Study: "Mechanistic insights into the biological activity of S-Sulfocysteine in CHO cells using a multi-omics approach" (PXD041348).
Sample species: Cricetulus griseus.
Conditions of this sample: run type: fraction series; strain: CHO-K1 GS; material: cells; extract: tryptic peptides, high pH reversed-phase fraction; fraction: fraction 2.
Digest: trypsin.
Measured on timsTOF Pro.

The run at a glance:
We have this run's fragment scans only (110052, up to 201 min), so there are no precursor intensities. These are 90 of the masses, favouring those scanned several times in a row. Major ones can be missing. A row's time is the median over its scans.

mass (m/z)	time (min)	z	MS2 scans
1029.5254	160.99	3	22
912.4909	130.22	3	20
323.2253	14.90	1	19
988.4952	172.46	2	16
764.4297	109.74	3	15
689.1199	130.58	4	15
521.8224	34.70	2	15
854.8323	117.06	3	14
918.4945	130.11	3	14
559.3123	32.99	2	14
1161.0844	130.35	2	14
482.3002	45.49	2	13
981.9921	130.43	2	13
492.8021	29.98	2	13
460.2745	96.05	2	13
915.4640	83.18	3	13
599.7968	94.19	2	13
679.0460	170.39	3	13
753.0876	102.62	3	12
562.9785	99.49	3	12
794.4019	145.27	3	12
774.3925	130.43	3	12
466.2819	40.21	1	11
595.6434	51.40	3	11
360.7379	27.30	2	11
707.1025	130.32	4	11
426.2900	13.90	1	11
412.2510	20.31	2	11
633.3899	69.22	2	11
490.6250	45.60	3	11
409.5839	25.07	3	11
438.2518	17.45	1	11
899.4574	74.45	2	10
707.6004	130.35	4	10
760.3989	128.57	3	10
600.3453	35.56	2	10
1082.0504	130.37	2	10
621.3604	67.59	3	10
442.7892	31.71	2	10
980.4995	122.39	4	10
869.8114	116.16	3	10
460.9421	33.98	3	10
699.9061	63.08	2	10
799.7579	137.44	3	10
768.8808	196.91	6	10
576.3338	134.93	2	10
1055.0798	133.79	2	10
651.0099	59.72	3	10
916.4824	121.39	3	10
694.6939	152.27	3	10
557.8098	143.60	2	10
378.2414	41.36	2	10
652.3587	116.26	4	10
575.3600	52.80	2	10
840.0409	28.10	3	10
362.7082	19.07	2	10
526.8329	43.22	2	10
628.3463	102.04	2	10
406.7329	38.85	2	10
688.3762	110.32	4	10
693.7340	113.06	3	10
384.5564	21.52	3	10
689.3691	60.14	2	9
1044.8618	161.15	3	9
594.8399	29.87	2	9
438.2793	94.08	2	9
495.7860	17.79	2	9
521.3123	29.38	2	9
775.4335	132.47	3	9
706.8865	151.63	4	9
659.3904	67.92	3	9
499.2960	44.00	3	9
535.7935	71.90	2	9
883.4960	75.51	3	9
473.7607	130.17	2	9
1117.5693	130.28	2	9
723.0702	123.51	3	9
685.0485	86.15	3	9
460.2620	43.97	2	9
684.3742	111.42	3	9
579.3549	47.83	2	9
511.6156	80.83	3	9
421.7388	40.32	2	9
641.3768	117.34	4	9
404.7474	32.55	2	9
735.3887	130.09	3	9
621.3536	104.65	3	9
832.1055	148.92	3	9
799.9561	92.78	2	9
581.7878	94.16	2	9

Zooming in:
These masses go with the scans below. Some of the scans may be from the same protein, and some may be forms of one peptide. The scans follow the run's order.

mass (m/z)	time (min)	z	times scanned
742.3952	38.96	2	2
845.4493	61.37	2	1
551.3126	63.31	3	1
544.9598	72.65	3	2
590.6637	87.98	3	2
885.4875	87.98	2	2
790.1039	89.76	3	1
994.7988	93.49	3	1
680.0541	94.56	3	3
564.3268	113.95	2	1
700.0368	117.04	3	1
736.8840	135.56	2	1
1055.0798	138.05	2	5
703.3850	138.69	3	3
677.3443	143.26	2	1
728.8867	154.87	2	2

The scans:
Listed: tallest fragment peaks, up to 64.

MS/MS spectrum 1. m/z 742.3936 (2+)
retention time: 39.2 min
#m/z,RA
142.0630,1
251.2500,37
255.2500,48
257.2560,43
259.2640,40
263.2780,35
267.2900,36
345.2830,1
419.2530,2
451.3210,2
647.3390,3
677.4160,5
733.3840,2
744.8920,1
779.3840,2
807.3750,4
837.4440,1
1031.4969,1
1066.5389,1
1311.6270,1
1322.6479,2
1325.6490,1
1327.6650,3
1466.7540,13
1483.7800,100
Fragment ions: 451.3210 -> y1 +K[TMTpro] | 677.4160 -> y3 +PE | 837.4440 -> y4 +C[Carbamidomethyl] | 419.2530 -> b1 +[TMTpro]-N | 647.3390 -> b3 +NN | 807.3750 -> b4 +C[Carbamidomethyl] | 779.3840 -> a4 | 733.3840 -> parent-H2O(2+) | 1483.7800 -> parent
Best candidate: [TMTpro]-NNNC[Carbamidomethyl]PEK[TMTpro] [probable, 90%]
Protein: Collagen alpha-2(VI) chain (Col6a2, A0A8C2LE95)

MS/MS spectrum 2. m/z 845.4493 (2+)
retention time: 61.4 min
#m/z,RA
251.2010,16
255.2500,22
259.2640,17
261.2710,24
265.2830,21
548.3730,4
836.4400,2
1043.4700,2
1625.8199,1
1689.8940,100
Fragment ions: 548.3730 -> y2 +PK[TMTpro] | 1043.4700 -> b7 | 836.4400 -> parent-H2O(2+) | 1689.8940 -> parent
Best candidate: [TMTpro]-DC[Carbamidomethyl]STSTSVPK[TMTpro] [possible, 60%]
Protein: Interleukin-1 receptor-associated kinase-like 2 (Irak2, G3GX41), if the peptide is right

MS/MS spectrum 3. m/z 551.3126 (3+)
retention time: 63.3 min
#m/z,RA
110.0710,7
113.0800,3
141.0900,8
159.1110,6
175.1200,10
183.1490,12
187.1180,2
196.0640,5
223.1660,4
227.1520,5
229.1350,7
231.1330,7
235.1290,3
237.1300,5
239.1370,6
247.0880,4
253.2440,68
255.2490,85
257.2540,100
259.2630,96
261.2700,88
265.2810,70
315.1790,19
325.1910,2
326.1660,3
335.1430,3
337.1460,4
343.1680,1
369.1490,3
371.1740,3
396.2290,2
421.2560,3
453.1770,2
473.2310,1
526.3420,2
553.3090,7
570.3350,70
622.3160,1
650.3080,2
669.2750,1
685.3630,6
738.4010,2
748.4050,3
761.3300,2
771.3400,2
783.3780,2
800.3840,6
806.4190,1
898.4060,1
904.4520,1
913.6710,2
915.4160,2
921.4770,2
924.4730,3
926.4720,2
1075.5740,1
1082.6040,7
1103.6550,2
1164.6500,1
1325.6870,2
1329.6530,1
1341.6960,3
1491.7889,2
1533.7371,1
Fragment ions: 175.1200 -> y1 +R | 570.3350 -> y5 | 685.3630 -> y6 +D | 800.3840 -> y7 +D | 915.4160 -> y8 +D | 1082.6040 -> b4 | 343.1680 -> y3-NH3 | 553.3090 -> y5-NH3 | 783.3780 -> y7-NH3 | 898.4060 -> y8-NH3
Best candidate: [TMTpro]-K[TMTpro]DDDPLNAR [probable, 90%]
Protein: Collagen alpha-2(VI) chain (Col6a2, A0A8C2LE95)

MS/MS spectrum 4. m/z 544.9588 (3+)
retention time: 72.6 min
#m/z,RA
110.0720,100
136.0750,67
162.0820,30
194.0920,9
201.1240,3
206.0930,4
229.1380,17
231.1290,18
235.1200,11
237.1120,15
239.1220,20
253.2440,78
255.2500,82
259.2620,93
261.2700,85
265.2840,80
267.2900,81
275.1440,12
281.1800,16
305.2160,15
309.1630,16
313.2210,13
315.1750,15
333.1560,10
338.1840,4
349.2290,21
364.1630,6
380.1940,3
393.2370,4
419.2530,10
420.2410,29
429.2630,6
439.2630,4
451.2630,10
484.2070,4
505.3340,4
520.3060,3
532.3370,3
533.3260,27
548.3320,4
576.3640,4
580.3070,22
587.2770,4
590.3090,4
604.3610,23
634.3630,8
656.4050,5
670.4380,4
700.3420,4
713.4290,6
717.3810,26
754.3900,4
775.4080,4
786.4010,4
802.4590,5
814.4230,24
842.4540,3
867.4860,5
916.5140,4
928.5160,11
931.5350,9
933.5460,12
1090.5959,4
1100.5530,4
Fragment ions: 338.1840 -> y2 +YR | 451.2630 -> y3 +L | 580.3070 -> y4 +E | 717.3810 -> y5 +H | 814.4230 -> y6 +P | 1100.5530 -> y9 +ANT | 420.2410 -> b1 +[TMTpro]-D | 533.3260 -> b2 +I | 604.3610 -> b3 +A | 916.5140 -> b6 +NTP | 700.3420 -> y5-NH3 | 505.3340 -> a2 | 576.3640 -> a3 | 364.1630 -> int. PHE | 380.1940 -> int. HEL | 110.0720 -> imm(H) | 136.0750 -> imm(Y) | 305.2160 -> intact tag
Best candidate: [TMTpro]-DIANTPHELYR [confident, 99%]
Protein: Collagen alpha-2(VI) chain (Col6a2, A0A8C2LE95)

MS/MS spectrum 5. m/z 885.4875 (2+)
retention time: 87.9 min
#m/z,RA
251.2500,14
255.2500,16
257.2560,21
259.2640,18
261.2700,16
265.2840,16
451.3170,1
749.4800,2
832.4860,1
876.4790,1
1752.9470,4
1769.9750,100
Fragment ions: 451.3170 -> y1 +K[TMTpro] | 749.4800 -> y4 +GIQ | 876.4790 -> parent-H2O(2+) | 1769.9750 -> parent
Best candidate: [TMTpro]-VC[Carbamidomethyl]VNEDGIQK[TMTpro] [possible, 60%]
Protein: Dihydroxyacetone phosphate acyltransferase (Gnpat, A0A061IH46), if the peptide is right

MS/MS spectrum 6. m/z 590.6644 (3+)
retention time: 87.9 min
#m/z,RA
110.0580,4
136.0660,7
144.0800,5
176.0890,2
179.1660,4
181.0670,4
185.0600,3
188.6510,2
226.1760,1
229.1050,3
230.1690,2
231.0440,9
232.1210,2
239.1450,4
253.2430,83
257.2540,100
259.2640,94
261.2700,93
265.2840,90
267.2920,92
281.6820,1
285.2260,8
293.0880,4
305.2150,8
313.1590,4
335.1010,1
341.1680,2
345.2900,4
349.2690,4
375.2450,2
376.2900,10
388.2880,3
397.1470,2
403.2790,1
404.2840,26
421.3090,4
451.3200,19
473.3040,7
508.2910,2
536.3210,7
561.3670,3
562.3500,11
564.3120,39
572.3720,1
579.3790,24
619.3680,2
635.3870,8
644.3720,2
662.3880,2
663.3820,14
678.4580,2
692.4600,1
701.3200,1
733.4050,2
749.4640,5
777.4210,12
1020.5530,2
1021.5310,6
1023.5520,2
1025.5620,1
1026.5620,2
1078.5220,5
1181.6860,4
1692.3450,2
Fragment ions: 451.3200 -> y1 +K[TMTpro] | 579.3790 -> y2 +Q | 692.4600 -> y3 +I | 375.2450 -> y4(2+) +G | 404.2840 -> b1 +[TMTpro]-V | 564.3120 -> b2 +C[Carbamidomethyl] | 663.3820 -> b3 +V | 777.4210 -> b4 +N | 1078.5220 -> b7 +EDG | 561.3670 -> y2-H2O | 562.3500 -> y2-NH3 | 281.6820 -> y2-NH3(2+) | 376.2900 -> a1 | 536.3210 -> a2 | 635.3870 -> a3 | 305.2150 -> intact tag
Best candidate: [TMTpro]-VC[Carbamidomethyl]VNEDGIQK[TMTpro] [confident, 99%]
Protein: Dihydroxyacetone phosphate acyltransferase (Gnpat, A0A061IH46)

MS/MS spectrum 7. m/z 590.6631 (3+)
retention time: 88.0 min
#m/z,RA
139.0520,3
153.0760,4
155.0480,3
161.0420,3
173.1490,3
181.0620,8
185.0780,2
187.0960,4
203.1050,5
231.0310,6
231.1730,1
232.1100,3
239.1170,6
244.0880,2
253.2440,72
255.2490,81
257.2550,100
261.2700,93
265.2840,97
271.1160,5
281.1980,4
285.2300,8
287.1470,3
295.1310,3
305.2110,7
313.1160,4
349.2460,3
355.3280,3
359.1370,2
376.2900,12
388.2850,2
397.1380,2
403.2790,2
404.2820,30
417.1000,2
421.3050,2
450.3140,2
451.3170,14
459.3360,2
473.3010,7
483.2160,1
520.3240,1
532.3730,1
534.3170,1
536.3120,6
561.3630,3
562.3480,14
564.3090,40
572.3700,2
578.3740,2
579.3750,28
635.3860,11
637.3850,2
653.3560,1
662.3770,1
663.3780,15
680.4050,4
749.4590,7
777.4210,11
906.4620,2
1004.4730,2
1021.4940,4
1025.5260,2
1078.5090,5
Same precursor as scan 6 and at about the same time. Shared peaks include scan 6's b1, b2, b3, b4, b7, y1 and y2.
Fragment ions: 451.3170 -> y1 +K[TMTpro] | 579.3750 -> y2 +Q | 404.2820 -> b1 +[TMTpro]-V | 564.3090 -> b2 +C[Carbamidomethyl] | 663.3780 -> b3 +V | 777.4210 -> b4 +N | 906.4620 -> b5 +E | 1021.4940 -> b6 +D | 1078.5090 -> b7 +G | 561.3630 -> y2-H2O | 562.3480 -> y2-NH3 | 376.2900 -> a1 | 536.3120 -> a2 | 635.3860 -> a3 | 305.2110 -> intact tag
Best candidate: [TMTpro]-VC[Carbamidomethyl]VNEDGIQK[TMTpro] [confident, 99%]
Protein: Dihydroxyacetone phosphate acyltransferase (Gnpat, A0A061IH46)

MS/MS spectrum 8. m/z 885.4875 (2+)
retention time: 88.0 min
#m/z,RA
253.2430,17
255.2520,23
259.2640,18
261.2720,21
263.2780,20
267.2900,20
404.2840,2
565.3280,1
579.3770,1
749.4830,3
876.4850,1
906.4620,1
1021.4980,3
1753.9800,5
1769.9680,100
Same neutral mass as scan 7, at another charge and at about the same time. The peaks in common include that scan's b1, b5, b6 and y2.
Fragment ions: 579.3770 -> y2 +QK[TMTpro] | 749.4830 -> y4 +GI | 404.2840 -> b1 +[TMTpro]-V | 906.4620 -> b5 | 1021.4980 -> b6 +D | 876.4850 -> parent-H2O(2+) | 1769.9680 -> parent
Best candidate: [TMTpro]-VC[Carbamidomethyl]VNEDGIQK[TMTpro] [probable, 90%]
Protein: Dihydroxyacetone phosphate acyltransferase (Gnpat, A0A061IH46)

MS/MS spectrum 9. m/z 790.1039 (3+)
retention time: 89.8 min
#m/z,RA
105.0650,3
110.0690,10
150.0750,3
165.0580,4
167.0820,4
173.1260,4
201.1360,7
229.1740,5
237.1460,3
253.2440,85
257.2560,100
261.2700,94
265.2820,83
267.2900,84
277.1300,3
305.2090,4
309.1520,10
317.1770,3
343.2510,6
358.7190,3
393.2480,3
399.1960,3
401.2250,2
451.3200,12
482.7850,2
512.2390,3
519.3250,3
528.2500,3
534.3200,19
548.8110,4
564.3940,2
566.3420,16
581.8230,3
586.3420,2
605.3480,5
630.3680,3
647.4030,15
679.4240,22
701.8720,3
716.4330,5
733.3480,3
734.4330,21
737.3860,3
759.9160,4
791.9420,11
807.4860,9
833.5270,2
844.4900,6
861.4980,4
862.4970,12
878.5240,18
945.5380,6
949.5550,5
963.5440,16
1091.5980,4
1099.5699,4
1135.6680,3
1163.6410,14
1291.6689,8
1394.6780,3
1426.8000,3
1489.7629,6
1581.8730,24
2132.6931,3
Fragment ions: no assignments
Best candidate: no confident match

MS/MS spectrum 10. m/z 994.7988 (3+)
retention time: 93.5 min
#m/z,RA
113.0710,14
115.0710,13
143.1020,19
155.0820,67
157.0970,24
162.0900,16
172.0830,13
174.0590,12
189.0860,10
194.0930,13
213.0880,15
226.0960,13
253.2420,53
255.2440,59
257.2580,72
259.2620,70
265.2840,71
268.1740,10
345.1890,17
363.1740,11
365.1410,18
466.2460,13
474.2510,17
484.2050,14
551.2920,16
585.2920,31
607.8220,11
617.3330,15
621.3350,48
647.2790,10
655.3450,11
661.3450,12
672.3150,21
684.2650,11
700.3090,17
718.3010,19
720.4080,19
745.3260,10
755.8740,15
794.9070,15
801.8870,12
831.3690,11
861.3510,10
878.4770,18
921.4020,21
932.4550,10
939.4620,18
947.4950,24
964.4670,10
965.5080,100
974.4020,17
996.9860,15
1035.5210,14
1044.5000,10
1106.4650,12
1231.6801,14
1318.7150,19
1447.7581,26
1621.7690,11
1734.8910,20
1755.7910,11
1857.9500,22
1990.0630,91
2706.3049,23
Fragment ions: 1106.4650 -> y11 | 621.3350 -> b3 +[TMTpro]-MAN | 720.4080 -> b4 +V | 878.4770 -> b6 +GT | 965.5080 -> b7 +S | 1734.8910 -> b16 | 947.4950 -> b7-H2O
Best candidate: [TMTpro]-MANVGTSPGISETGGAAAQTSADGSQAQN [possible, 60%]
Protein: Melanoma-associated antigen D1 (Maged1, G3HQ41), if the peptide is right

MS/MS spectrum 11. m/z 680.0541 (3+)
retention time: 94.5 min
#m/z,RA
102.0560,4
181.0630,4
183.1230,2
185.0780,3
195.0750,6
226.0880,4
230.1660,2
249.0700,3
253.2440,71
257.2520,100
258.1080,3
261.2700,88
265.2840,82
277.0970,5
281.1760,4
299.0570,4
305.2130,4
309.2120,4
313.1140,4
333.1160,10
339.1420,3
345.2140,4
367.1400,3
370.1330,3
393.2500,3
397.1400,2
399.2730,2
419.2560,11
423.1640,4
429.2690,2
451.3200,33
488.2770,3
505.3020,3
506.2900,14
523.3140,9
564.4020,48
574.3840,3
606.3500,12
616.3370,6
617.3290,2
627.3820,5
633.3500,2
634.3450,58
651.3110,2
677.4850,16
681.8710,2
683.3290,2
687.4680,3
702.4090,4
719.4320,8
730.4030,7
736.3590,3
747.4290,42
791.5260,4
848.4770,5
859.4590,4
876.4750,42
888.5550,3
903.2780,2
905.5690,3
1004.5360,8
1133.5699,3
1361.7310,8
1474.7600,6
Fragment ions: 451.3200 -> y1 +K[TMTpro] | 564.4020 -> y2 +L | 677.4850 -> y3 +L | 791.5260 -> y4 +N | 905.5690 -> y5 +N | 419.2560 -> b1 +[TMTpro]-N | 506.2900 -> b2 +S | 634.3450 -> b3 +Q | 747.4290 -> b4 +L | 876.4750 -> b5 +E | 1004.5360 -> b6 +Q | 1133.5699 -> b7 +E | 888.5550 -> y5-NH3 | 488.2770 -> b2-H2O | 616.3370 -> b3-H2O | 730.4030 -> b4-NH3 | 606.3500 -> a3 | 719.4320 -> a4 | 848.4770 -> a5 | 102.0560 -> imm(E) | 305.2130 -> intact tag
Best candidate: [TMTpro]-NSQLEQENNLLK[TMTpro] [confident, 99%]
Protein: TSC22 domain family protein 1 (I79_006541, G3H843)

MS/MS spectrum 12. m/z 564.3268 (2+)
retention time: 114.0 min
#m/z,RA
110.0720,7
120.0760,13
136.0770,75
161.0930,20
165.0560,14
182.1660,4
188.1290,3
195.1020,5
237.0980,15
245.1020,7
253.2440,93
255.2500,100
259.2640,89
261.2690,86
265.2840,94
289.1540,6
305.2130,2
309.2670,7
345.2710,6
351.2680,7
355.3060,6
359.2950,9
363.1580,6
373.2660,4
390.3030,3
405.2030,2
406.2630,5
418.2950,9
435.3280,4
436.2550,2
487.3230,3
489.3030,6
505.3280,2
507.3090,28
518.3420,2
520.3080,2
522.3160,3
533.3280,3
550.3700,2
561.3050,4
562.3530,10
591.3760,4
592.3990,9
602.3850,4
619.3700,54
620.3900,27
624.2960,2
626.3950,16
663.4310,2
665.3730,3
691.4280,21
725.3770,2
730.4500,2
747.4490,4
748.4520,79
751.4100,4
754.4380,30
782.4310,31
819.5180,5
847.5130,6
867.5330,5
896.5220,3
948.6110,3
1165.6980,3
Fragment ions: no assignments
Best candidate: not identified

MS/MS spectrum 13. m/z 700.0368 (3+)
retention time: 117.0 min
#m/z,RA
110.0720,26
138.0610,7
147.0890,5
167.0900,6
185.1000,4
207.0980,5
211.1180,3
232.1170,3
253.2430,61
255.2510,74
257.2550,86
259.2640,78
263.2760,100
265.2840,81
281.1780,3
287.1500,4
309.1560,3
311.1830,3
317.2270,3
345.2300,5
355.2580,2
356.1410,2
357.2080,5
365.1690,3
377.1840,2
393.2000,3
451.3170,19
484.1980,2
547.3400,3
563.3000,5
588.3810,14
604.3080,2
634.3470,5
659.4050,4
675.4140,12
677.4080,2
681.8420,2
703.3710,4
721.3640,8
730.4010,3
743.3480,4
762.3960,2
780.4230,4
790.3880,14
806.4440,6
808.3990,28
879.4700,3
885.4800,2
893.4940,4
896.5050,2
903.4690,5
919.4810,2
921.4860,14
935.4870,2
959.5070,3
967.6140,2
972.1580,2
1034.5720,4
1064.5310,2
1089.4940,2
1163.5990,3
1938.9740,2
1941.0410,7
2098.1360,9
Fragment ions: 451.3170 -> y1 +K[TMTpro] | 588.3810 -> y2 +H | 675.4140 -> y3 +S | 806.4440 -> y4 +M | 935.4870 -> y5 +E | 1064.5310 -> y6 +E | 563.3000 -> b2 +[TMTpro]-EE | 634.3470 -> b3 +A | 721.3640 -> b4 +S | 808.3990 -> b5 +S | 921.4860 -> b6 +I | 1034.5720 -> b7 +L | 1163.5990 -> b8 +E | 703.3710 -> b4-H2O | 790.3880 -> b5-H2O | 903.4690 -> b6-H2O | 893.4940 -> a6 | 356.1410 -> int. MSH | 110.0720 -> imm(H)
Best candidate: [TMTpro]-EEASSILEEMSHK[TMTpro] [confident, 99%]
Protein: Dihydroxyacetone phosphate acyltransferase (Gnpat, A0A061IH46)

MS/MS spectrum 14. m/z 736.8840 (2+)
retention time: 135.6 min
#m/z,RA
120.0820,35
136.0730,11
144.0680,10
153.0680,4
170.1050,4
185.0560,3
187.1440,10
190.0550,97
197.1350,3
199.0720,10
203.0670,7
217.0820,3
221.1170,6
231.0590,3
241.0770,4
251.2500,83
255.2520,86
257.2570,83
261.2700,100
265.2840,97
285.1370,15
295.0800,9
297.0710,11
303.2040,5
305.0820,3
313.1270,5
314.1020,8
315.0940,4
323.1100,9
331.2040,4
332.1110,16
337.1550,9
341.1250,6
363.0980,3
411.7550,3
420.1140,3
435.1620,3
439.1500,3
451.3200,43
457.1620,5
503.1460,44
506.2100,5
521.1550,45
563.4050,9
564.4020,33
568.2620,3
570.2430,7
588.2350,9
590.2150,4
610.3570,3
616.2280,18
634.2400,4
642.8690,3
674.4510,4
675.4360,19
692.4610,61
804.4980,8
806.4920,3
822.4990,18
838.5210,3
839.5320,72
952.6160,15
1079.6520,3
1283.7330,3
Fragment ions: 451.3200 -> y1 +K[TMTpro] | 564.4020 -> y2 +L | 692.4610 -> y3 +Q | 839.5320 -> y4 +F | 952.6160 -> y5 +L | 1283.7330 -> y8 +DDT | 190.0550 -> b1 +[Acetyl]-M[Oxidation] | 305.0820 -> b2 +D | 420.1140 -> b3 +D | 521.1550 -> b4 +T | 634.2400 -> b5 +L | 674.4510 -> y3-H2O | 675.4360 -> y3-NH3 | 822.4990 -> y4-NH3 | 411.7550 -> y4-NH3(2+) | 503.1460 -> b4-H2O | 570.2430 -> b5-CH4SO | 616.2280 -> b5-H2O | 199.0720 -> int. DT-H2O | 217.0820 -> int. DT | 332.1110 -> int. DDT | 120.0820 -> imm(F)
Best candidate: [Acetyl]-M[Oxidation]DDTLFQLK[TMTpro] [confident, 99%]
Protein: Charged multivesicular body protein 1a (Chmp1a, A0A9J7FR95)

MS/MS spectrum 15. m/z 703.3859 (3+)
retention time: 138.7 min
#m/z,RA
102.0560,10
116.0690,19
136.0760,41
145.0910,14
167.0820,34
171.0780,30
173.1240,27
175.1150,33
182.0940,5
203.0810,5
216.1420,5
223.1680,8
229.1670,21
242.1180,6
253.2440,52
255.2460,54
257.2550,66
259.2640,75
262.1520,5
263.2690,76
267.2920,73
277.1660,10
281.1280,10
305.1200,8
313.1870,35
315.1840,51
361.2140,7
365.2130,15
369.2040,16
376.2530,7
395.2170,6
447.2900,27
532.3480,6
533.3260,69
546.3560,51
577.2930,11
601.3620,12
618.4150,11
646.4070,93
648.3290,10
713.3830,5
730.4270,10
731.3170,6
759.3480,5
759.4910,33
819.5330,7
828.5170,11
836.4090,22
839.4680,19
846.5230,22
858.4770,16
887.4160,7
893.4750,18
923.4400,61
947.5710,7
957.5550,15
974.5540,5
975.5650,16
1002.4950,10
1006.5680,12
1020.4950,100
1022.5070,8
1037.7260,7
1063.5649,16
Fragment ions: 262.1520 -> y2 +SR | 577.2930 -> y5 +SLD | 648.3290 -> y6 +A | 836.4090 -> y8 +ST | 923.4400 -> y9 +S | 1020.4950 -> y10 +P | 533.3260 -> b2 +[TMTpro]-DL | 646.4070 -> b3 +L | 759.4910 -> b4 +L | 846.5230 -> b5 +S | 975.5650 -> b6 +E | 828.5170 -> b5-H2O | 957.5550 -> b6-H2O | 618.4150 -> a3 | 947.5710 -> a6 | 102.0560 -> imm(E)
Best candidate: [TMTpro]-DLLLSEIPSSTASLDSR [confident, 99%]
Protein: Interleukin-1 receptor-associated kinase-like 2 (Irak2, G3GX41)

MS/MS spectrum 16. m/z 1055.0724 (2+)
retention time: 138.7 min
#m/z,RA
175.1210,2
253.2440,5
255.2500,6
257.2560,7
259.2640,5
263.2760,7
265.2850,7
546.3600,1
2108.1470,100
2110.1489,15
Fragment ions: 175.1210 -> y1 +R | 2108.1470 -> parent
Best candidate: [TMTpro]-DLLLSEIPSSTASLDSR via the M+1 peak [possible, 60%]
Protein: Interleukin-1 receptor-associated kinase-like 2 (Irak2, G3GX41), if the peptide is right

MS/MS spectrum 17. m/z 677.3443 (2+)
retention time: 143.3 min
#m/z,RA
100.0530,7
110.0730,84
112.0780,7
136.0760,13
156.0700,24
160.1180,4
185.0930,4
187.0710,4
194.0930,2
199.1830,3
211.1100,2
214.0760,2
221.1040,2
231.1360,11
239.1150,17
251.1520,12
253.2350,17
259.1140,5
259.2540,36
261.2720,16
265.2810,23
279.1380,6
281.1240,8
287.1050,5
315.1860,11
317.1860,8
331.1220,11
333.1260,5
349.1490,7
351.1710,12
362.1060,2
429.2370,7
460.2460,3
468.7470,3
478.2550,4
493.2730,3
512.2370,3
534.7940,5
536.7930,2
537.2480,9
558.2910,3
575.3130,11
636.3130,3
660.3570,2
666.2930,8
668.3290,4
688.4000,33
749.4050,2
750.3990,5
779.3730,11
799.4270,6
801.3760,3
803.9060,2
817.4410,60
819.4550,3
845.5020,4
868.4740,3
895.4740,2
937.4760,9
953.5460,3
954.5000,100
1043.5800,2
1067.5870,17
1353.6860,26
Fragment ions: no assignments
Best candidate: no reliable match

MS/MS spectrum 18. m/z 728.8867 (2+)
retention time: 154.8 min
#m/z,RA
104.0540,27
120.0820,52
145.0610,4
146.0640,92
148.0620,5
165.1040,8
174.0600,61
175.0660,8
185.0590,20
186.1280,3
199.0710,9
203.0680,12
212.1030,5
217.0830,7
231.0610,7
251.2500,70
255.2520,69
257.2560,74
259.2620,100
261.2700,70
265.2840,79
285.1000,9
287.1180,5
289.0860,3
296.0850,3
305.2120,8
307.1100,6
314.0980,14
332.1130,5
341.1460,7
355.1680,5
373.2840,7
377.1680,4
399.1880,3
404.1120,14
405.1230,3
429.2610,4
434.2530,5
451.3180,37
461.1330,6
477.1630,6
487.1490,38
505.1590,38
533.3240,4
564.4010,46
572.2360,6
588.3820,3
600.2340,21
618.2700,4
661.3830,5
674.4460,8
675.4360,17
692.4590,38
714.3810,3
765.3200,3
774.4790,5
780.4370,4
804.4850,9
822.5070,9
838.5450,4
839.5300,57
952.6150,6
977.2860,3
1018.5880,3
Compared with scan 14, the neutral mass is about 15.99 Da lighter. Shared peaks include that scan's y1, y2, y3, y4 and y5. Shifted by that mass: scan 14's b1 to 174.0600, b2 to 289.0860, b3 to 404.1120, b4 to 505.1590.
Fragment ions: 451.3180 -> y1 +K[TMTpro] | 564.4010 -> y2 +L | 692.4590 -> y3 +Q | 839.5300 -> y4 +F | 952.6150 -> y5 +L | 174.0600 -> b1 +[Acetyl]-M | 289.0860 -> b2 +D | 404.1120 -> b3 +D | 505.1590 -> b4 +T | 765.3200 -> b6 +LF | 675.4360 -> y3-NH3 | 822.5070 -> y4-NH3 | 487.1490 -> b4-H2O | 600.2340 -> b5-H2O | 146.0640 -> a1 | 477.1630 -> a4 | 199.0710 -> int. DT-H2O | 203.0680 -> int. DD-CO | 217.0830 -> int. DT | 231.0610 -> int. DD | 104.0540 -> imm(M) | 120.0820 -> imm(F) | 305.2120 -> intact tag
Best candidate: [Acetyl]-MDDTLFQLK[TMTpro] [confident, 99%]
Protein: Charged multivesicular body protein 1a (Chmp1a, A0A9J7FR95)

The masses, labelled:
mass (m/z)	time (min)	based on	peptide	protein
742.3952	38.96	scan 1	[TMTpro]-NNNC[Carbamidomethyl]PEK[TMTpro]	Col6a2
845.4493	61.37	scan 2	[TMTpro]-DC[Carbamidomethyl]STSTSVPK[TMTpro] (uncertain)	Irak2, if the peptide is right
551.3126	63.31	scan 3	[TMTpro]-K[TMTpro]DDDPLNAR	Col6a2
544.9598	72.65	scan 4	[TMTpro]-DIANTPHELYR	Col6a2
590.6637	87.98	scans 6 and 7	[TMTpro]-VC[Carbamidomethyl]VNEDGIQK[TMTpro]	Gnpat
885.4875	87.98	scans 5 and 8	[TMTpro]-VC[Carbamidomethyl]VNEDGIQK[TMTpro]	Gnpat
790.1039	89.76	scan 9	unassigned	-
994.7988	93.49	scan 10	[TMTpro]-MANVGTSPGISETGGAAAQTSADGSQAQN (uncertain)	Maged1, if the peptide is right
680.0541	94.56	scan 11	[TMTpro]-NSQLEQENNLLK[TMTpro]	TSC22 domain family protein 1 (G3H843)
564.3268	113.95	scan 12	unassigned	-
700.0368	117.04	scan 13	[TMTpro]-EEASSILEEMSHK[TMTpro]	Gnpat
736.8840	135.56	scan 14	[Acetyl]-M[Oxidation]DDTLFQLK[TMTpro]	Chmp1a
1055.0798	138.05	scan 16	[TMTpro]-DLLLSEIPSSTASLDSR via the M+1 peak (uncertain)	Irak2, if the peptide is right
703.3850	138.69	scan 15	[TMTpro]-DLLLSEIPSSTASLDSR	Irak2
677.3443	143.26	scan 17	unassigned	-
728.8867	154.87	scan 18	[Acetyl]-MDDTLFQLK[TMTpro]	Chmp1a

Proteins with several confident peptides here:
- Scans 1, 3 and 4: 3 peptides of Collagen alpha-2(VI) chain (Col6a2, A0A8C2LE95). These scans cover residues 41-47, 210-220 and 875-883 of its 1026 residues.
- Scans 6, 7, 8 and 13: 2 peptides of Dihydroxyacetone phosphate acyltransferase (Gnpat, A0A061IH46). These scans cover residues 100-112 and 136-145 of its 679 residues. Scan 5 may belong here too.